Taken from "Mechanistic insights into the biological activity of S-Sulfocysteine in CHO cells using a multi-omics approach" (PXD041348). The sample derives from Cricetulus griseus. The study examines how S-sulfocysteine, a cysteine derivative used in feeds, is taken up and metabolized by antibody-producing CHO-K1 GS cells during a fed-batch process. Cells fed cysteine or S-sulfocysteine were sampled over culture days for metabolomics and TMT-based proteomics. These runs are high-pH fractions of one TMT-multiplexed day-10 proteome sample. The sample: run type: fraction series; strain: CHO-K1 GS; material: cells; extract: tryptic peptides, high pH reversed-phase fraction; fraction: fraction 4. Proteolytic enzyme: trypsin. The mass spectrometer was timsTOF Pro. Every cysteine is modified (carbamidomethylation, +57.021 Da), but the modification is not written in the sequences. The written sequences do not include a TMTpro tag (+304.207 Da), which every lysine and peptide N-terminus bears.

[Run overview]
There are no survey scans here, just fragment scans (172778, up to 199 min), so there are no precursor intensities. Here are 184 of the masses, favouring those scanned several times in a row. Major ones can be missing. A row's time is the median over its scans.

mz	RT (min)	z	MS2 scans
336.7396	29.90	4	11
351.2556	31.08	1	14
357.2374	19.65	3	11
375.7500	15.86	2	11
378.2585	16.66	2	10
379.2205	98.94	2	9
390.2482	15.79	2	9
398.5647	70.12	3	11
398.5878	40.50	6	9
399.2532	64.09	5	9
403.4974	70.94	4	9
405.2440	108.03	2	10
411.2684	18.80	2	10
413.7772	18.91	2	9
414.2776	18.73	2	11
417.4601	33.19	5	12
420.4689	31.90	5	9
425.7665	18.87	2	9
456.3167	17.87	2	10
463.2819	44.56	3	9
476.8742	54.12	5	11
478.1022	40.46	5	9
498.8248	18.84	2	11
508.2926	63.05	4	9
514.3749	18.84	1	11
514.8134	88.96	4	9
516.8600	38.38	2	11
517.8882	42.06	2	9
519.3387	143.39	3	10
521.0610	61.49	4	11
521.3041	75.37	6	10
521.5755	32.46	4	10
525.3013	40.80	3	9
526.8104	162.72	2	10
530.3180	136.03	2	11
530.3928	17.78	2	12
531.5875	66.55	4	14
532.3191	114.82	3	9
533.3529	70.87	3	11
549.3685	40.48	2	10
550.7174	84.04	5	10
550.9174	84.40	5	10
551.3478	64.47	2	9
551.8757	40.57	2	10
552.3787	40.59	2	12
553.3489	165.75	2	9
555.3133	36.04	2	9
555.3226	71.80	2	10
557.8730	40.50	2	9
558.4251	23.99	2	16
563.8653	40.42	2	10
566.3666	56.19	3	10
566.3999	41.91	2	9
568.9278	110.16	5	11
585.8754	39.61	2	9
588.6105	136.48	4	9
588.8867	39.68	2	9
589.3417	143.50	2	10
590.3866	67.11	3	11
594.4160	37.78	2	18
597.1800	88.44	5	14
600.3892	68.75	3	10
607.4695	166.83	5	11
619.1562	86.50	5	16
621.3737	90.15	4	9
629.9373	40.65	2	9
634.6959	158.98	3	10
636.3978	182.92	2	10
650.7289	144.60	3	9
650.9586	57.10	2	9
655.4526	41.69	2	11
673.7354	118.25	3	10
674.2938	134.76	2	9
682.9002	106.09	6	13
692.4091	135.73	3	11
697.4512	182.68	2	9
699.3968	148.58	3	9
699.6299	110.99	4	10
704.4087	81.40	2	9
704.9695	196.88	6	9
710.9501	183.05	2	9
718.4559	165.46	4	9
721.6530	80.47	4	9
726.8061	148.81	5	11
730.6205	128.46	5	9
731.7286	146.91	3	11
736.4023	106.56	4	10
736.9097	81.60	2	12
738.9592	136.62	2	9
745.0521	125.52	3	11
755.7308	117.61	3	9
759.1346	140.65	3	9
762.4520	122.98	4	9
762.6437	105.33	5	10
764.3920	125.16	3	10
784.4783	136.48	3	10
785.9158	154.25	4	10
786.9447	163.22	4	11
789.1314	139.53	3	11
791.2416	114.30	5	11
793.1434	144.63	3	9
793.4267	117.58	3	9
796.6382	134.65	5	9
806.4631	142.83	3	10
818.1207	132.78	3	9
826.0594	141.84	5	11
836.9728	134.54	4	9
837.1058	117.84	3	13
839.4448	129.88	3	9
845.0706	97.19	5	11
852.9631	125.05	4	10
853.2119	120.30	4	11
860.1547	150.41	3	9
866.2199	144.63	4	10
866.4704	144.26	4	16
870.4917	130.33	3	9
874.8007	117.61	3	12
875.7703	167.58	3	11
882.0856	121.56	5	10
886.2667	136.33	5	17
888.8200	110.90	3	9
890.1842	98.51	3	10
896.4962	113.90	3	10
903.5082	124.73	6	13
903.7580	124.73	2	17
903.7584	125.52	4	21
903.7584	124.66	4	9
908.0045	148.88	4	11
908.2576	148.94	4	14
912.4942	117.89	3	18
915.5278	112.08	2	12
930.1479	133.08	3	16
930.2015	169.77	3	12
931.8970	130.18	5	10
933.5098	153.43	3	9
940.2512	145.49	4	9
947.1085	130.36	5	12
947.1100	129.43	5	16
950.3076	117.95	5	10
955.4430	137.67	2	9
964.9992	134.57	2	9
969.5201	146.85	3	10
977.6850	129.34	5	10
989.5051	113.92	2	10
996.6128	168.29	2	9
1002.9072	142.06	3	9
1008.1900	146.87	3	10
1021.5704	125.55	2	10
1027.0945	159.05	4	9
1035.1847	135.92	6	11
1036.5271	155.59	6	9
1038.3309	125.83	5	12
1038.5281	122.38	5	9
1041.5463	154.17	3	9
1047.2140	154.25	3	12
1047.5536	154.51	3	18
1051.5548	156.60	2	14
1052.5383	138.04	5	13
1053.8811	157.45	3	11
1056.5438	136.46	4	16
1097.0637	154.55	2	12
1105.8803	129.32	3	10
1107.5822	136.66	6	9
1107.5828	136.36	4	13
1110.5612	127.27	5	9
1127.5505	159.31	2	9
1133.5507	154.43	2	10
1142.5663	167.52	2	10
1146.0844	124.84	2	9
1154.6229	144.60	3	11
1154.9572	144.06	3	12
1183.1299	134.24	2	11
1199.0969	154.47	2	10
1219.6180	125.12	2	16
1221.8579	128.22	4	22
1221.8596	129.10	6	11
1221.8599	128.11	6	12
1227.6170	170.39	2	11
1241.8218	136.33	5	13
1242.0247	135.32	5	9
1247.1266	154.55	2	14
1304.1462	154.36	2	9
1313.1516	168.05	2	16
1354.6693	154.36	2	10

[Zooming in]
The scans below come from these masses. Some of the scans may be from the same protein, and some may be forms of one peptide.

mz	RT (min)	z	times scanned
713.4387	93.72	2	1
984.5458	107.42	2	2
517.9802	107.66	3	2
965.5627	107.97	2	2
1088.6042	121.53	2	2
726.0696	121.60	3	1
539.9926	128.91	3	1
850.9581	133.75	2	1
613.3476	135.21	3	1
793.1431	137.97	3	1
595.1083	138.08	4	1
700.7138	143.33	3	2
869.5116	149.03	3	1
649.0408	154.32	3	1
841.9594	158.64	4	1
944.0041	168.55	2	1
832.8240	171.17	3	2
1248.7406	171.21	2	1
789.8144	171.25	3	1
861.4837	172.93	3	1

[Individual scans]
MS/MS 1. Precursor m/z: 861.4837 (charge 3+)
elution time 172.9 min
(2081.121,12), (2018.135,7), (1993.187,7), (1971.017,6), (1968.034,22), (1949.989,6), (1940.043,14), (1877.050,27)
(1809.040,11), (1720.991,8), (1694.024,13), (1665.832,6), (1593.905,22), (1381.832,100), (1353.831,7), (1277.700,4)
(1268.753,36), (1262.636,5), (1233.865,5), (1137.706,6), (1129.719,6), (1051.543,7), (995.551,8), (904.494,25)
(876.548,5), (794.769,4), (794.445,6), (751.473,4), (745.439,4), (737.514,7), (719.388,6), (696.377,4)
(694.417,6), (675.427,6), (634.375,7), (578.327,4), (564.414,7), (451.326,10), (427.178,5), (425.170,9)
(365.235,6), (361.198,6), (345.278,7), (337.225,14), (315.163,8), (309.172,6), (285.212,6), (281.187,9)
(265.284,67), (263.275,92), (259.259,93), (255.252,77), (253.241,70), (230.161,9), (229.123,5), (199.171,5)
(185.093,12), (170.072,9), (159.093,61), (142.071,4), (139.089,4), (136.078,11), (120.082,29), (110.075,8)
Fragment assignments:
| m/z | ion |
|---|---|
| 159.093 | immonium W |
| 427.178 | internal PDVD |
| 737.514 | b1 |
| 1137.706 | b5 |
| 1268.753 | b6 |
| 1353.831 | a7 |
| 1381.832 | b7 |
| 1593.905 | b9 |
| 1940.043 | a12 |
| 1968.034 | b12 |
| 2081.121 | b13 |
Match: KPTTTMIPDVDCLLWAI
P(correct): 99%
From: Glutathione reductase (Gsr, A0A3L7IJ87)

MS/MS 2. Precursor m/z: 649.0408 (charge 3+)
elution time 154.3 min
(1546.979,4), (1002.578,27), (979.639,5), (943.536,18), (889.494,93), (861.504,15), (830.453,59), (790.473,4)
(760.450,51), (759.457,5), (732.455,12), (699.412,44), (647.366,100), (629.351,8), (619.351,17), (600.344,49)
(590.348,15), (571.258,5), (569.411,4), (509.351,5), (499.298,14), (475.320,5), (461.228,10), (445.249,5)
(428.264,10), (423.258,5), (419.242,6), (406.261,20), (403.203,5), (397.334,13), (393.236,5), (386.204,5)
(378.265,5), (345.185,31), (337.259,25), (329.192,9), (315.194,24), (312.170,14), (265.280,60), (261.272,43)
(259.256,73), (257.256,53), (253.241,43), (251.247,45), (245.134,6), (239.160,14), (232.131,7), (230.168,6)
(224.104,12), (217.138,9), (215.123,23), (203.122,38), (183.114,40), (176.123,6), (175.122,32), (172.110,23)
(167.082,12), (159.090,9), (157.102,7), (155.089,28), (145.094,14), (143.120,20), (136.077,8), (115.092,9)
Fragment assignments:
| m/z | ion |
|---|---|
| 329.192 | y3 |
| 378.265 | a1 |
| 403.203 | internal MVTA |
| 406.261 | b1 |
| 428.264 | y4 |
| 445.249 | internal LMVT |
| 475.320 | a2 |
| 499.298 | y5 |
| 590.348 | b3 |
| 600.344 | y6 |
| 629.351 | b4-H2O |
| 647.366 | b4 |
| 699.412 | y7 |
| 732.455 | a5 |
| 760.450 | b5 |
| 830.453 | y8 |
| 889.494 | b6 |
| 943.536 | y9 |
| 1002.578 | b7 |
Match: TPSGLELLMVTAVPGR
P(correct): 99%
From: Glutathione reductase (Gsr, A0A3L7IJ87)

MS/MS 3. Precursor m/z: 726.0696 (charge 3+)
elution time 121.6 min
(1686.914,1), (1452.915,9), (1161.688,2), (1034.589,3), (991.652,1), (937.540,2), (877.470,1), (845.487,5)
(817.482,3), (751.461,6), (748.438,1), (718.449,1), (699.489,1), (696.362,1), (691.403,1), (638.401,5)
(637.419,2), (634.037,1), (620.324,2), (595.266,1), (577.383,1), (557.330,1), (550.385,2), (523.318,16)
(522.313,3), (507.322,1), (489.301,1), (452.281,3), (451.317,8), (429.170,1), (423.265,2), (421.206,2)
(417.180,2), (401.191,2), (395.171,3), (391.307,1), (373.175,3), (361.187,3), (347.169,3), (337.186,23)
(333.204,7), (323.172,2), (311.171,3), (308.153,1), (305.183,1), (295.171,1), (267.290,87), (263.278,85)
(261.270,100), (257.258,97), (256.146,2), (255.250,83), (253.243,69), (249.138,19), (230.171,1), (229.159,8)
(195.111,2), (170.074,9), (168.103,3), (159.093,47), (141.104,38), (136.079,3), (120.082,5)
Fragment assignments:
| m/z | ion |
|---|---|
| 120.082 | immonium F |
| 159.093 | immonium W |
| 451.317 | y1 |
| 452.281 | b1 |
| 523.318 | b2 |
| 550.385 | y2 |
| 637.419 | y3 |
| 751.461 | y4 |
| 817.482 | a5 |
| 845.487 | b5 |
| 937.540 | y5 |
| 1034.589 | y6 |
Match: FAPPQPAEPWNSVK
P(correct): 90%
From: Liver carboxylesterase 1-like protein (H671_3g9582, A0A061ID92)

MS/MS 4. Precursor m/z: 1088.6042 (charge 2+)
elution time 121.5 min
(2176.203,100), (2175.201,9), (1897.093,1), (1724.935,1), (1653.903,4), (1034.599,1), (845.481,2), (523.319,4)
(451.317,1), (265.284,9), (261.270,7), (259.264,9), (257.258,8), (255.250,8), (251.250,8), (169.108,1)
The same neutral mass as scan 3, in a different charge state and at about the same time. Recurring here: that scan's b2, b5, y1 and y6.
Fragment assignments:
| m/z | ion |
|---|---|
| 451.317 | y1 |
| 523.319 | b2 |
| 845.481 | b5 |
| 1034.599 | y6 |
| 1653.903 | y12 |
| 1724.935 | y13 |
| 2176.203 | prec |
Match: FAPPQPAEPWNSVK
P(correct): 90%
From: Liver carboxylesterase 1-like protein (H671_3g9582, A0A061ID92)

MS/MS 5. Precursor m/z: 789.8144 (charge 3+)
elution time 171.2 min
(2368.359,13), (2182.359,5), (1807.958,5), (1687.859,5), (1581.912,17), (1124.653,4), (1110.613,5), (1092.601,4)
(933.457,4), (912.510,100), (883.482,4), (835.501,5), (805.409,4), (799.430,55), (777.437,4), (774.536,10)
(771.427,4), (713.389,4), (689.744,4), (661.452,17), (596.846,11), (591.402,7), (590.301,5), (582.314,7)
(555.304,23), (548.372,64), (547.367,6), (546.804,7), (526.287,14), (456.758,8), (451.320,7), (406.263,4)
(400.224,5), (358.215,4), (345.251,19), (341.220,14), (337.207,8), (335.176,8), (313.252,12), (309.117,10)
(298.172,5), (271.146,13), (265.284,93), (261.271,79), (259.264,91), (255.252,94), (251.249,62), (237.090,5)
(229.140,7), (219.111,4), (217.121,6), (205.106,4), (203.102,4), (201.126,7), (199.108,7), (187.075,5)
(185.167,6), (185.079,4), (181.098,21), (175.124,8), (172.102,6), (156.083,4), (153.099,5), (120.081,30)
Fragment assignments:
| m/z | ion |
|---|---|
| 120.081 | immonium F |
| 451.320 | y1 |
| 526.287 | internal PTVID |
| 548.372 | y2 |
| 555.304 | b2 |
| 661.452 | y3 |
| 774.536 | y4 |
| 799.430 | b4 |
| 912.510 | b5 |
| 1092.601 | b7-H2O |
| 1110.613 | b7 |
Match: SYPFLPTVIDGVLLPK
P(correct): 99%
From: Liver carboxylesterase 1-like protein (H671_3g9582, A0A061ID92)

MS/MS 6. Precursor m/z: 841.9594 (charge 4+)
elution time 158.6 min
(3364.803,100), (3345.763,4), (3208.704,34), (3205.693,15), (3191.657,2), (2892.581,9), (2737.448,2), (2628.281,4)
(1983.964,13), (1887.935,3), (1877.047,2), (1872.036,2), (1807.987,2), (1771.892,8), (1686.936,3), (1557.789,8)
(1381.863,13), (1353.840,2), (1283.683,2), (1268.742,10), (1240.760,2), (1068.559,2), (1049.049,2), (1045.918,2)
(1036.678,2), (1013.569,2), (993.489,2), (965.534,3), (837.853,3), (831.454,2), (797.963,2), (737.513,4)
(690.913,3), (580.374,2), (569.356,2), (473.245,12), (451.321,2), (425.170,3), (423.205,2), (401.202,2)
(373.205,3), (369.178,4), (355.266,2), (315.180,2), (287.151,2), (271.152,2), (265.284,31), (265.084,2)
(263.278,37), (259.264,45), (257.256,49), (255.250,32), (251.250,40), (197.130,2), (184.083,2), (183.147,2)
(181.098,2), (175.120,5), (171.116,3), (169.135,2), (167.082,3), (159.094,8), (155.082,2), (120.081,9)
Fragment assignments:
| m/z | ion |
|---|---|
| 159.094 | immonium W |
| 175.120 | y1 |
| 401.202 | y7++ |
| 473.245 | y4 |
| 569.356 | b5++ |
| 737.513 | b1 |
| 1036.678 | b4 |
| 1049.049 | y18++ |
| 1240.760 | a6 |
| 1268.742 | b6 |
| 1353.840 | a7 |
| 1381.863 | b7 |
| 1557.789 | y13 |
| 1771.892 | y15 |
| 1807.987 | b11 |
| 1983.964 | y17 |
| 2628.281 | y23 |
| 2892.581 | b20 |
| 3364.803 | prec |
Match: KPTTTMIPDVDCLLWAIGRDPNSR
P(correct): 90%
From: Glutathione reductase (Gsr, A0A3L7IJ87)

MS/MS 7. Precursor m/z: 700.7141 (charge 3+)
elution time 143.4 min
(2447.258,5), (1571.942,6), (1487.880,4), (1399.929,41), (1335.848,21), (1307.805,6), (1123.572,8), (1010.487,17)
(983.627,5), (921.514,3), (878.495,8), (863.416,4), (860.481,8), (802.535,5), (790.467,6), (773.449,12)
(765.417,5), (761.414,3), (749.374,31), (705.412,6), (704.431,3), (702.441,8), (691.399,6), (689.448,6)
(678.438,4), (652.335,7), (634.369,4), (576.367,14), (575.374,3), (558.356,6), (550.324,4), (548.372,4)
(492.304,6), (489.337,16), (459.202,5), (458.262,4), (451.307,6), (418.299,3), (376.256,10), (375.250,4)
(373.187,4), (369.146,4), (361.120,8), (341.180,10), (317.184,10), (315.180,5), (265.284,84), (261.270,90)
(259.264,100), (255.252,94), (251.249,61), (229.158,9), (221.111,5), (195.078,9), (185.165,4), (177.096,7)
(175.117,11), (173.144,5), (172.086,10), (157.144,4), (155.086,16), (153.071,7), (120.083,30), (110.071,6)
Fragment assignments:
| m/z | ion |
|---|---|
| 120.083 | immonium F |
| 175.117 | y1 |
| 376.256 | b1 |
| 489.337 | b2 |
| 548.372 | a3 |
| 558.356 | b3-H2O |
| 576.367 | b3 |
| 652.335 | y5 |
| 704.431 | b4 |
| 749.374 | y6 |
| 773.449 | b5-H2O |
| 860.481 | b6-H2O |
| 863.416 | y7 |
| 878.495 | b6 |
| 1010.487 | y8 |
| 1123.572 | y9 |
Match: AISQSSVIFNPCLFGR
P(correct): 99%
From: Liver carboxylesterase 1-like protein (H671_3g9582, A0A061ID92)

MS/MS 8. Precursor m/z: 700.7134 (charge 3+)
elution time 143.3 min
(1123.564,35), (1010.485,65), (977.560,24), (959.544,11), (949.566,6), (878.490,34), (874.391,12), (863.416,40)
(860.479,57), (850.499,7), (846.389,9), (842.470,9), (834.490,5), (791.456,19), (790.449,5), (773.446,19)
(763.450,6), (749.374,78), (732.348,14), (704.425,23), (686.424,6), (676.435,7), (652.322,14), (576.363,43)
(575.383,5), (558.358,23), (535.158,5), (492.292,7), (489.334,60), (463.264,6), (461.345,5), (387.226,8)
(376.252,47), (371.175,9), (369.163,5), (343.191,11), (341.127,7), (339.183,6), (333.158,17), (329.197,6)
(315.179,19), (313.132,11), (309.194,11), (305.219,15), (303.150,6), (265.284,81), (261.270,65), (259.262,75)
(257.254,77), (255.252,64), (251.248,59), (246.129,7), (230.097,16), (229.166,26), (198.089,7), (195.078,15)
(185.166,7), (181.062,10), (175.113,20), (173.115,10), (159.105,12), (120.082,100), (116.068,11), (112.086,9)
Same precursor as scan 7 and at about the same time. Recurring here: scan 7's b3, b4, b6, y5, y6, y7, y8 and y9.
Fragment assignments:
| m/z | ion |
|---|---|
| 112.086 | immonium R-NH3 |
| 120.082 | immonium F |
| 371.175 | internal PCL |
| 376.252 | b1 |
| 387.226 | internal SSVI |
| 489.334 | b2 |
| 492.292 | y4 |
| 558.358 | b3-H2O |
| 576.363 | b3 |
| 652.322 | y5 |
| 704.425 | b4 |
| 732.348 | y6-NH3 |
| 749.374 | y6 |
| 773.446 | b5-H2O |
| 791.456 | b5 |
| 846.389 | y7-NH3 |
| 850.499 | a6 |
| 860.479 | b6-H2O |
| 863.416 | y7 |
| 878.490 | b6 |
| 949.566 | a7 |
| 959.544 | b7-H2O |
| 977.560 | b7 |
| 1010.485 | y8 |
| 1123.564 | y9 |
Match: AISQSSVIFNPCLFGR
P(correct): 99%
From: Liver carboxylesterase 1-like protein (H671_3g9582, A0A061ID92)

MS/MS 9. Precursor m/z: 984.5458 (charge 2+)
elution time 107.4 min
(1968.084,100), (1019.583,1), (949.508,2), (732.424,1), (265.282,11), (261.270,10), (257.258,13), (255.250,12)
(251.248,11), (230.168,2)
Fragment assignments:
| m/z | ion |
|---|---|
| 732.424 | b3 |
| 949.508 | y6 |
| 1019.583 | b6 |
| 1968.084 | prec |
Match: QIWLSSPCSGPK
P(correct): 60%
From: Frataxin, mitochondrial (Fxn, A0A061II78), if the peptide is right

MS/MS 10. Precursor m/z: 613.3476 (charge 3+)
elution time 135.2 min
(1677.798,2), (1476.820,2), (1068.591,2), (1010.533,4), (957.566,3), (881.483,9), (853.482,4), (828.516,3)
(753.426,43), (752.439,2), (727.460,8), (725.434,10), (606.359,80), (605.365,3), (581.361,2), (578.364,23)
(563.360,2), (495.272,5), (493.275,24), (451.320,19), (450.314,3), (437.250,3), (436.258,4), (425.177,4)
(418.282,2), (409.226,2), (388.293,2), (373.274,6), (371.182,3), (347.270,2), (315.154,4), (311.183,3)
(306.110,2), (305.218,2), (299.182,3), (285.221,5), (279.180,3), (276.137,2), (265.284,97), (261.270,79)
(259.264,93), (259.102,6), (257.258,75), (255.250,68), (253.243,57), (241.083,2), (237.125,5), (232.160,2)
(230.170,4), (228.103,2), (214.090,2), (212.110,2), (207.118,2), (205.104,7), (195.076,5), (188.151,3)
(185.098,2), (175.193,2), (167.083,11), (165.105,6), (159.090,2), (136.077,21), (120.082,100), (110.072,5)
Fragment assignments:
| m/z | ion |
|---|---|
| 120.082 | immonium F |
| 136.077 | immonium Y |
| 299.182 | y2-NH3++ |
| 436.258 | b1 |
| 451.320 | y1 |
| 493.275 | b2 |
| 578.364 | a3 |
| 606.359 | b3 |
| 725.434 | a4 |
| 727.460 | y3 |
| 753.426 | b4 |
| 828.516 | y4 |
| 881.483 | b5 |
| 957.566 | y5 |
| 1010.533 | b6 |
| 1068.591 | y6-NH3 |
Match: MGIFQETLYK
P(correct): 99%
From: Solute carrier family 35 member B4 (slc25B4, D6CJI1)

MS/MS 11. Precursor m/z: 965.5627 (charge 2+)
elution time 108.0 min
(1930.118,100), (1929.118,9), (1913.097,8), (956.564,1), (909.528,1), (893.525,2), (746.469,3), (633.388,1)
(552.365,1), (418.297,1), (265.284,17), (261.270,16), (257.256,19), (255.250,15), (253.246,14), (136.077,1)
Fragment assignments:
| m/z | ion |
|---|---|
| 136.077 | immonium Y |
| 418.297 | b1 |
| 552.365 | y2 |
| 633.388 | b3 |
| 746.469 | b4 |
| 893.525 | y5 |
| 909.528 | b5 |
| 956.564 | prec-H2O++ |
| 1930.118 | prec |
Match: LNTIYQNNLTK
P(correct): 90%
From: Glutathione reductase (Gsr, A0A3L7IJ87)

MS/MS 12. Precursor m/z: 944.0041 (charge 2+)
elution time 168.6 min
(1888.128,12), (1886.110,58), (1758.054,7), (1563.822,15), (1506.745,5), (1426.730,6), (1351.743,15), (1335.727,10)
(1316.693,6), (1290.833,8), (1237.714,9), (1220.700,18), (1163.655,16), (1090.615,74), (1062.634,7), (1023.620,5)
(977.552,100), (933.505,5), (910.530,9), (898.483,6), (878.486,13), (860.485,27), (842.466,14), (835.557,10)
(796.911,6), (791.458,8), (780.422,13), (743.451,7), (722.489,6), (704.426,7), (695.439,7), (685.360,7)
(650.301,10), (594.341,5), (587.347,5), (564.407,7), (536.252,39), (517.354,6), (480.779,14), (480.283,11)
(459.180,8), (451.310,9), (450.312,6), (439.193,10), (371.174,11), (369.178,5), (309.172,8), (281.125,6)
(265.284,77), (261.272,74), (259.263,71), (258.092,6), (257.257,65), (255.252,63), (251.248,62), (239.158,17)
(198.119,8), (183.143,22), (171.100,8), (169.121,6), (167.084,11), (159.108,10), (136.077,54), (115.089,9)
Compared with scan 8, the neutral mass is about 213.12 Da lighter. Shared peaks include that scan's b4, b5, b6 and b7. Shifted by that mass: that scan's y5 to 439.193 (y3 here), y6 to 536.252 (y4 here), y7 to 650.301 (y5 here).
Fragment assignments:
| m/z | ion |
|---|---|
| 371.174 | internal PCL |
| 439.193 | y3 |
| 536.252 | y4 |
| 650.301 | y5 |
| 704.426 | b4 |
| 791.458 | b5 |
| 860.485 | b6-H2O |
| 878.486 | b6 |
| 977.552 | b7 |
| 1220.700 | b9-NH3 |
| 1237.714 | b9 |
| 1351.743 | b10 |
Match: AISQSSVIFNPCLF
P(correct): 99%
From: Liver carboxylesterase 1-like protein (H671_3g9582, A0A061ID92)

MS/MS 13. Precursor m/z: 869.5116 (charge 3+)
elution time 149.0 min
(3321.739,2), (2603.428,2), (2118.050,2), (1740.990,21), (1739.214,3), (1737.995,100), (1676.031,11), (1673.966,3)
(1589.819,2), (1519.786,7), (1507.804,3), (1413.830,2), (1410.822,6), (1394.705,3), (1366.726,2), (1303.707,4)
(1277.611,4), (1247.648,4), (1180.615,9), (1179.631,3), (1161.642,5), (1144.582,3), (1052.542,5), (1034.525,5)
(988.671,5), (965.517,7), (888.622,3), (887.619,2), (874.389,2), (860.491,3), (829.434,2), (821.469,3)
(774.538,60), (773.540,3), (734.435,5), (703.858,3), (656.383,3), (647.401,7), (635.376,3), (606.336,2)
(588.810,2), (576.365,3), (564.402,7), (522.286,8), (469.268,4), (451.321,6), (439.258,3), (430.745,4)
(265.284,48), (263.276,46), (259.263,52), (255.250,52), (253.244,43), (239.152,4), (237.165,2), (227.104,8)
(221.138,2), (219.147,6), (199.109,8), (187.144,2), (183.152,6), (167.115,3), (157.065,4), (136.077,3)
Fragment assignments:
| m/z | ion |
|---|---|
| 451.321 | y1 |
| 564.402 | y2 |
| 576.365 | b3 |
| 647.401 | b4 |
| 734.435 | b5 |
| 774.538 | y4 |
| 821.469 | b6 |
| 887.619 | y5 |
| 965.517 | b8 |
| 988.671 | y6 |
| 1052.542 | b9 |
| 1180.615 | b10 |
| 1519.786 | b13 |
Match: ASLASSGSSQPELVTIPLIK
P(correct): 99%
From: Membrane-associated guanylate kinase, WW and PDZ domain-containing protein 3 (Magi3, A0A9J7F3P4)

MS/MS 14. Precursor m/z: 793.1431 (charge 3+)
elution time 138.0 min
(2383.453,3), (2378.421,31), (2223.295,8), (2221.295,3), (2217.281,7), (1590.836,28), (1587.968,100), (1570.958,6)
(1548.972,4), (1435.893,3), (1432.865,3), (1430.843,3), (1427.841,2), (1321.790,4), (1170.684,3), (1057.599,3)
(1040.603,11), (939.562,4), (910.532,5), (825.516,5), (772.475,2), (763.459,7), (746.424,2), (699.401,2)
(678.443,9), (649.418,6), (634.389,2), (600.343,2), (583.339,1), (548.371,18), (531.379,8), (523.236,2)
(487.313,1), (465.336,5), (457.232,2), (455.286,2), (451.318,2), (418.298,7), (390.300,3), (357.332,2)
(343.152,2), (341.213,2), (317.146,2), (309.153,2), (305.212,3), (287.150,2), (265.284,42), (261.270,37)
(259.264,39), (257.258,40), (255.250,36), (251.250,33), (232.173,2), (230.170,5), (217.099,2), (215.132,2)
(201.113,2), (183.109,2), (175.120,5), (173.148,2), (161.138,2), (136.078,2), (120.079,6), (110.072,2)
Fragment assignments:
| m/z | ion |
|---|---|
| 305.212 | intact tag |
| 451.318 | y1 |
| 455.286 | b3++ |
| 548.371 | y2 |
| 649.418 | y3 |
Match: DKGDKNSATPK
P(correct): 75%

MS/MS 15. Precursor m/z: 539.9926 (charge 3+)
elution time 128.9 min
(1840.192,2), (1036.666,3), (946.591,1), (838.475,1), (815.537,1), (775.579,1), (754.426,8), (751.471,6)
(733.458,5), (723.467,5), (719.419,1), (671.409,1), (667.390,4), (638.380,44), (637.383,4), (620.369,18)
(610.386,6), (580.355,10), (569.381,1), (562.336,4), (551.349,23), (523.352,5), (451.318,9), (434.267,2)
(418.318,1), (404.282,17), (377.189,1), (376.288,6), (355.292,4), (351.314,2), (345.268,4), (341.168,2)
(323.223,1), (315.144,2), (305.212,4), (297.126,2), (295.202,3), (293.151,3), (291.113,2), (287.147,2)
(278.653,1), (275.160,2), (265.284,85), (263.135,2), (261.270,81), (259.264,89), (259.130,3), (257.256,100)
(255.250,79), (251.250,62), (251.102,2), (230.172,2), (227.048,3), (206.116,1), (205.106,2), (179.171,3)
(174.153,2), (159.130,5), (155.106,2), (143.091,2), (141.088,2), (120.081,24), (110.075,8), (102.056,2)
Fragment assignments:
| m/z | ion |
|---|---|
| 102.056 | immonium E |
| 120.081 | immonium F |
| 305.212 | intact tag |
| 376.288 | a1 |
| 404.282 | b1 |
| 451.318 | y1 |
| 523.352 | a2 |
| 551.349 | b2 |
| 580.355 | y2 |
| 610.386 | a3 |
| 620.369 | b3-H2O |
| 638.380 | b3 |
| 667.390 | y3 |
| 723.467 | a4 |
| 733.458 | b4-H2O |
| 751.471 | b4 |
| 754.426 | y4 |
Match: VFSIISSEK
P(correct): 99%
From: Nuclear valosin-containing protein-like (Nvl, A0A8C2LNT3)

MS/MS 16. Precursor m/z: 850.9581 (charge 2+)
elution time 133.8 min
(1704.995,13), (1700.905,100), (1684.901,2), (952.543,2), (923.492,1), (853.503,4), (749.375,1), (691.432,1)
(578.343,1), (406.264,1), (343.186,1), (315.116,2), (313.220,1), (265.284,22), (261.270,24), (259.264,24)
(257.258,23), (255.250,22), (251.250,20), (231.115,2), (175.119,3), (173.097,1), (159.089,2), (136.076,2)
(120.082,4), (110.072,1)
Fragment assignments:
| m/z | ion |
|---|---|
| 120.082 | immonium F |
| 175.119 | y1 |
| 578.343 | b3 |
| 691.432 | b4 |
| 749.375 | y6 |
| 952.543 | b6 |
| 1700.905 | prec |
Match: SSVIFNPCLFGR
P(correct): 85%
From: Liver carboxylesterase 1-like protein (H671_3g9582, A0A061ID92)

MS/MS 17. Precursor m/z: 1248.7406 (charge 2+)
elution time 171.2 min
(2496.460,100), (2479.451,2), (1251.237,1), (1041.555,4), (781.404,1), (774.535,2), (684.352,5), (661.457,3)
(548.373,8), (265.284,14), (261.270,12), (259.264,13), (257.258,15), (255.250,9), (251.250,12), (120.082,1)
Relative to scan 5, this peptide measures about 129.05 Da heavier. The peaks in common include that scan's y2, y3 and y4. Moved by the same mass: that scan's b2 to 684.352 (b3 here), b5 to 1041.555 (b6 here).
Fragment assignments:
| m/z | ion |
|---|---|
| 120.082 | immonium F |
| 548.373 | y2 |
| 661.457 | y3 |
| 684.352 | b3 |
| 774.535 | y4 |
| 781.404 | b4 |
| 1041.555 | b6 |
| 2496.460 | prec |
Match: ESYPFLPTVIDGVLLPK
P(correct): 90%
From: Liver carboxylesterase 1-like protein (H671_3g9582, A0A061ID92)

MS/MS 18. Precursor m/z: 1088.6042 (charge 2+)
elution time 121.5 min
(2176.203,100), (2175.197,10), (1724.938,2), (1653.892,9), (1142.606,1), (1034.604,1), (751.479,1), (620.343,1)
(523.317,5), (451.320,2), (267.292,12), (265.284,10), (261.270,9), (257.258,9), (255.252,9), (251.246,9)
Same precursor as scan 4 and at about the same time. The peaks in common include scan 4's b2, y1, y6, y12 and y13.
Fragment assignments:
| m/z | ion |
|---|---|
| 451.320 | y1 |
| 523.317 | b2 |
| 1034.604 | y6 |
| 1142.606 | b8 |
| 1653.892 | y12 |
| 1724.938 | y13 |
| 2176.203 | prec |
Match: FAPPQPAEPWNSVK
P(correct): 90%
From: Liver carboxylesterase 1-like protein (H671_3g9582, A0A061ID92)

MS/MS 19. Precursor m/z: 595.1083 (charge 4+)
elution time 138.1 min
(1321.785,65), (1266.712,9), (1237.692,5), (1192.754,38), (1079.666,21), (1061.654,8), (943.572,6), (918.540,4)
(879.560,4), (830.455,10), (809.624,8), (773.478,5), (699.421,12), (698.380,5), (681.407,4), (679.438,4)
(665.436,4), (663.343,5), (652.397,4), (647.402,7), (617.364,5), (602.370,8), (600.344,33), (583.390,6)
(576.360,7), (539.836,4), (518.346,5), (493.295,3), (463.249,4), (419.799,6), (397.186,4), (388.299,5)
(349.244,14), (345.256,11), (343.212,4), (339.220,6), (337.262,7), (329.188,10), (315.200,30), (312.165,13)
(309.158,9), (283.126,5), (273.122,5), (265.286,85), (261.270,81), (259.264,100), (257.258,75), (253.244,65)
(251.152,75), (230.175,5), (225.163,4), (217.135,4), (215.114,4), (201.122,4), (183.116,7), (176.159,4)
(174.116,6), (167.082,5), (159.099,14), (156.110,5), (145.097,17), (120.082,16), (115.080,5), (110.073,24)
Relative to scan 2, the neutral mass is about 432.30 Da heavier. Recurring here: scan 2's y3, y6, y7 and y8. Moved by the same mass: scan 2's b4 to 1079.666 (b5 here), b5 to 1192.754 (b6 here), b6 to 1321.785 (b7 here).
Fragment assignments:
| m/z | ion |
|---|---|
| 215.114 | y2-NH3 |
| 312.165 | y3-NH3 |
| 329.188 | y3 |
| 600.344 | y6 |
| 652.397 | b7-H2O++ |
| 681.407 | y7-H2O |
| 699.421 | y7 |
| 830.455 | y8 |
| 1061.654 | b5-H2O |
| 1079.666 | b5 |
| 1192.754 | b6 |
| 1321.785 | b7 |
Match: KTPSGLELLMVTAVPGR
P(correct): 90%
From: Glutathione reductase (Gsr, A0A3L7IJ87)

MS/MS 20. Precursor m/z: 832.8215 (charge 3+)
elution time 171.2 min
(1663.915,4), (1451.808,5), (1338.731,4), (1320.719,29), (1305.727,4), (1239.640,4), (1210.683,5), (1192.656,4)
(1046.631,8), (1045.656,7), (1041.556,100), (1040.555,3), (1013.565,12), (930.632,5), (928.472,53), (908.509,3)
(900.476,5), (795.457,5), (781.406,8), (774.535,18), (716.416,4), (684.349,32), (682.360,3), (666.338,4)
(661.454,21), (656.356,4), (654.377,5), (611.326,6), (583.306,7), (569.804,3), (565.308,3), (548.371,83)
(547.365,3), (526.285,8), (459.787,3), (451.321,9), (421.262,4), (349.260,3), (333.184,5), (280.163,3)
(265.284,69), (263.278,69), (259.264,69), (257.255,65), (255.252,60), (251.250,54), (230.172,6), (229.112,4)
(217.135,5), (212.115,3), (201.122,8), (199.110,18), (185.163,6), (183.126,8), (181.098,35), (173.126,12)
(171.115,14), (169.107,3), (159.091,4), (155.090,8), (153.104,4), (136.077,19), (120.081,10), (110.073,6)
The same neutral mass as scan 17, in a different charge state and at about the same time. The peaks in common include scan 17's b3, b4, b6, y2, y3 and y4.
Fragment assignments:
| m/z | ion |
|---|---|
| 120.081 | immonium F |
| 136.077 | immonium Y |
| 451.321 | y1 |
| 526.285 | internal PTVID |
| 548.371 | y2 |
| 583.306 | internal PTVIDG |
| 656.356 | a3 |
| 661.454 | y3 |
| 666.338 | b3-H2O |
| 684.349 | b3 |
| 774.535 | y4 |
| 781.406 | b4 |
| 900.476 | a5 |
| 928.472 | b5 |
| 930.632 | y6 |
| 1013.565 | a6 |
| 1041.556 | b6 |
| 1045.656 | y7 |
| 1239.640 | b8 |
| 1320.719 | b9-H2O |
| 1338.731 | b9 |
| 1451.808 | b10 |
Match: ESYPFLPTVIDGVLLPK
P(correct): 99%
From: Liver carboxylesterase 1-like protein (H671_3g9582, A0A061ID92)

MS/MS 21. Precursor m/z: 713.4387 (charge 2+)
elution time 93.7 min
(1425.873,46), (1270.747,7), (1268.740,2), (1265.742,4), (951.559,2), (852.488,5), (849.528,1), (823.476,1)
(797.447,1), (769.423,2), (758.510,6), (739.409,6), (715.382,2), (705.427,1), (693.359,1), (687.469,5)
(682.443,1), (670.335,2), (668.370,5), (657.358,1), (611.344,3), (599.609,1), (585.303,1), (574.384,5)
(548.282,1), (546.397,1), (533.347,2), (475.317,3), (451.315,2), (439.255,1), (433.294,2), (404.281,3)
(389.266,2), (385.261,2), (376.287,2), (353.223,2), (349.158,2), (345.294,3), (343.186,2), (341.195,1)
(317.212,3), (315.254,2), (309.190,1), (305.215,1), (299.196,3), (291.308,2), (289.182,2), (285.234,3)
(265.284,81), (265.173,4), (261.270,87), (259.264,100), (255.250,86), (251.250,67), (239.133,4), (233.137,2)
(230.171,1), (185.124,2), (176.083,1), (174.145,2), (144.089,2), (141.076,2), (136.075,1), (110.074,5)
Fragment assignments:
| m/z | ion |
|---|---|
| 305.215 | intact tag |
| 376.287 | a1 |
| 404.281 | b1 |
| 451.315 | y1 |
| 475.317 | b2 |
| 546.397 | a3 |
| 574.384 | b3 |
| 611.344 | y2 |
| 668.370 | y3 |
| 687.469 | b4 |
| 739.409 | y4 |
| 758.510 | b5 |
| 852.488 | y5 |
| 951.559 | y6 |
| 1425.873 | prec |
Match: VAVLAGCK
P(correct): 90%
From: Liver carboxylesterase 1-like protein (H671_3g9582, A0A061ID92)

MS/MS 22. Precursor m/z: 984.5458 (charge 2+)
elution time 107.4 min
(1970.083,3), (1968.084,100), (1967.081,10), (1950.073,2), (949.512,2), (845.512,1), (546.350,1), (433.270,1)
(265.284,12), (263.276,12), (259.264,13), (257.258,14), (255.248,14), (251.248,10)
Fragment assignments:
| m/z | ion |
|---|---|
| 433.270 | b1 |
| 546.350 | b2 |
| 845.512 | b4 |
| 949.512 | y6 |
| 1968.084 | prec |
Match: QIWLSSPCSGPK
P(correct): 90%
From: Frataxin, mitochondrial (Fxn, A0A061II78)

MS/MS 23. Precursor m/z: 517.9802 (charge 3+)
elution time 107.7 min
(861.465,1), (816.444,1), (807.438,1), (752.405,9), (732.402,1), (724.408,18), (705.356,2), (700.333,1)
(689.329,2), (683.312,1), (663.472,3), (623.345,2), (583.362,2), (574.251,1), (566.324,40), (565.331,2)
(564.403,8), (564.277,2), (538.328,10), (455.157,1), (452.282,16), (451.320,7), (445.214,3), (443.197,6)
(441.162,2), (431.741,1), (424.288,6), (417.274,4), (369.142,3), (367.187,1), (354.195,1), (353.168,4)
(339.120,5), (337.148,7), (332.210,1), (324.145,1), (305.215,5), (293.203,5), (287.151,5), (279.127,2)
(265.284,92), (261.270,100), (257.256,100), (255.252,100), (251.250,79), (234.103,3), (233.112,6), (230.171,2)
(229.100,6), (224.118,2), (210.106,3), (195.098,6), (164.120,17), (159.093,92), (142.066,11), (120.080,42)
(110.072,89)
Fragment assignments:
| m/z | ion |
|---|---|
| 110.072 | immonium H |
| 120.080 | immonium F |
| 159.093 | immonium W |
| 305.215 | intact tag |
| 424.288 | a1 |
| 451.320 | y1 |
| 452.282 | b1 |
| 538.328 | a2 |
| 564.403 | y2 |
| 566.324 | b2 |
| 663.472 | y3 |
| 724.408 | a3 |
| 752.405 | b3 |
Match: FNWHVIK
P(correct): 98%
From: Glutathione reductase (Gsr, A0A3L7IJ87)

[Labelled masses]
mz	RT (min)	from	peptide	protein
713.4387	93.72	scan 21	VAVLAGCK	Liver carboxylesterase 1-like protein (A0A061ID92)
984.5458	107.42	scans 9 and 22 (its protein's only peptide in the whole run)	QIWLSSPCSGPK	Fxn (rests on one peptide)
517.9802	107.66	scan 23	FNWHVIK	Gsr
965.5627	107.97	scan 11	LNTIYQNNLTK	Gsr
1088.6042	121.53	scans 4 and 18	FAPPQPAEPWNSVK	Liver carboxylesterase 1-like protein (A0A061ID92)
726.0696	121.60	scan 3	FAPPQPAEPWNSVK	Liver carboxylesterase 1-like protein (A0A061ID92)
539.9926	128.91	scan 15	VFSIISSEK	Nvl
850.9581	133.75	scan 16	SSVIFNPCLFGR	Liver carboxylesterase 1-like protein (A0A061ID92)
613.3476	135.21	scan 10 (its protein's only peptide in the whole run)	MGIFQETLYK	slc25B4 (rests on one peptide)
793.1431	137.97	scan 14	DKGDKNSATPK (uncertain)	-
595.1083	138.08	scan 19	KTPSGLELLMVTAVPGR	Gsr
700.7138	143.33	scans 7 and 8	AISQSSVIFNPCLFGR	Liver carboxylesterase 1-like protein (A0A061ID92)
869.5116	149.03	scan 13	ASLASSGSSQPELVTIPLIK	Magi3
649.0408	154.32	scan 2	TPSGLELLMVTAVPGR	Gsr
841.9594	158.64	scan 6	KPTTTMIPDVDCLLWAIGRDPNSR	Gsr
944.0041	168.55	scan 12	AISQSSVIFNPCLF	Liver carboxylesterase 1-like protein (A0A061ID92)
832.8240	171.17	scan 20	ESYPFLPTVIDGVLLPK	Liver carboxylesterase 1-like protein (A0A061ID92)
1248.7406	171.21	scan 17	ESYPFLPTVIDGVLLPK	Liver carboxylesterase 1-like protein (A0A061ID92)
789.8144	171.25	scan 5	SYPFLPTVIDGVLLPK	Liver carboxylesterase 1-like protein (A0A061ID92)
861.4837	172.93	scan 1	KPTTTMIPDVDCLLWAI	Gsr

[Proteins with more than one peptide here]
- Scans 1, 2, 6, 11, 19 and 23: 6 peptides of Glutathione reductase (Gsr, A0A3L7IJ87). These scans cover residues 114-120, 130-140 and 276-316 of its 498 residues.
- Scans 3, 4, 5, 7, 8, 12, 16, 17, 18, 20 and 21: 7 peptides of Liver carboxylesterase 1-like protein (H671_3g9582, A0A061ID92). These scans cover residues 405-418, 583-598, 607-614 and 653-669 of its 905 residues.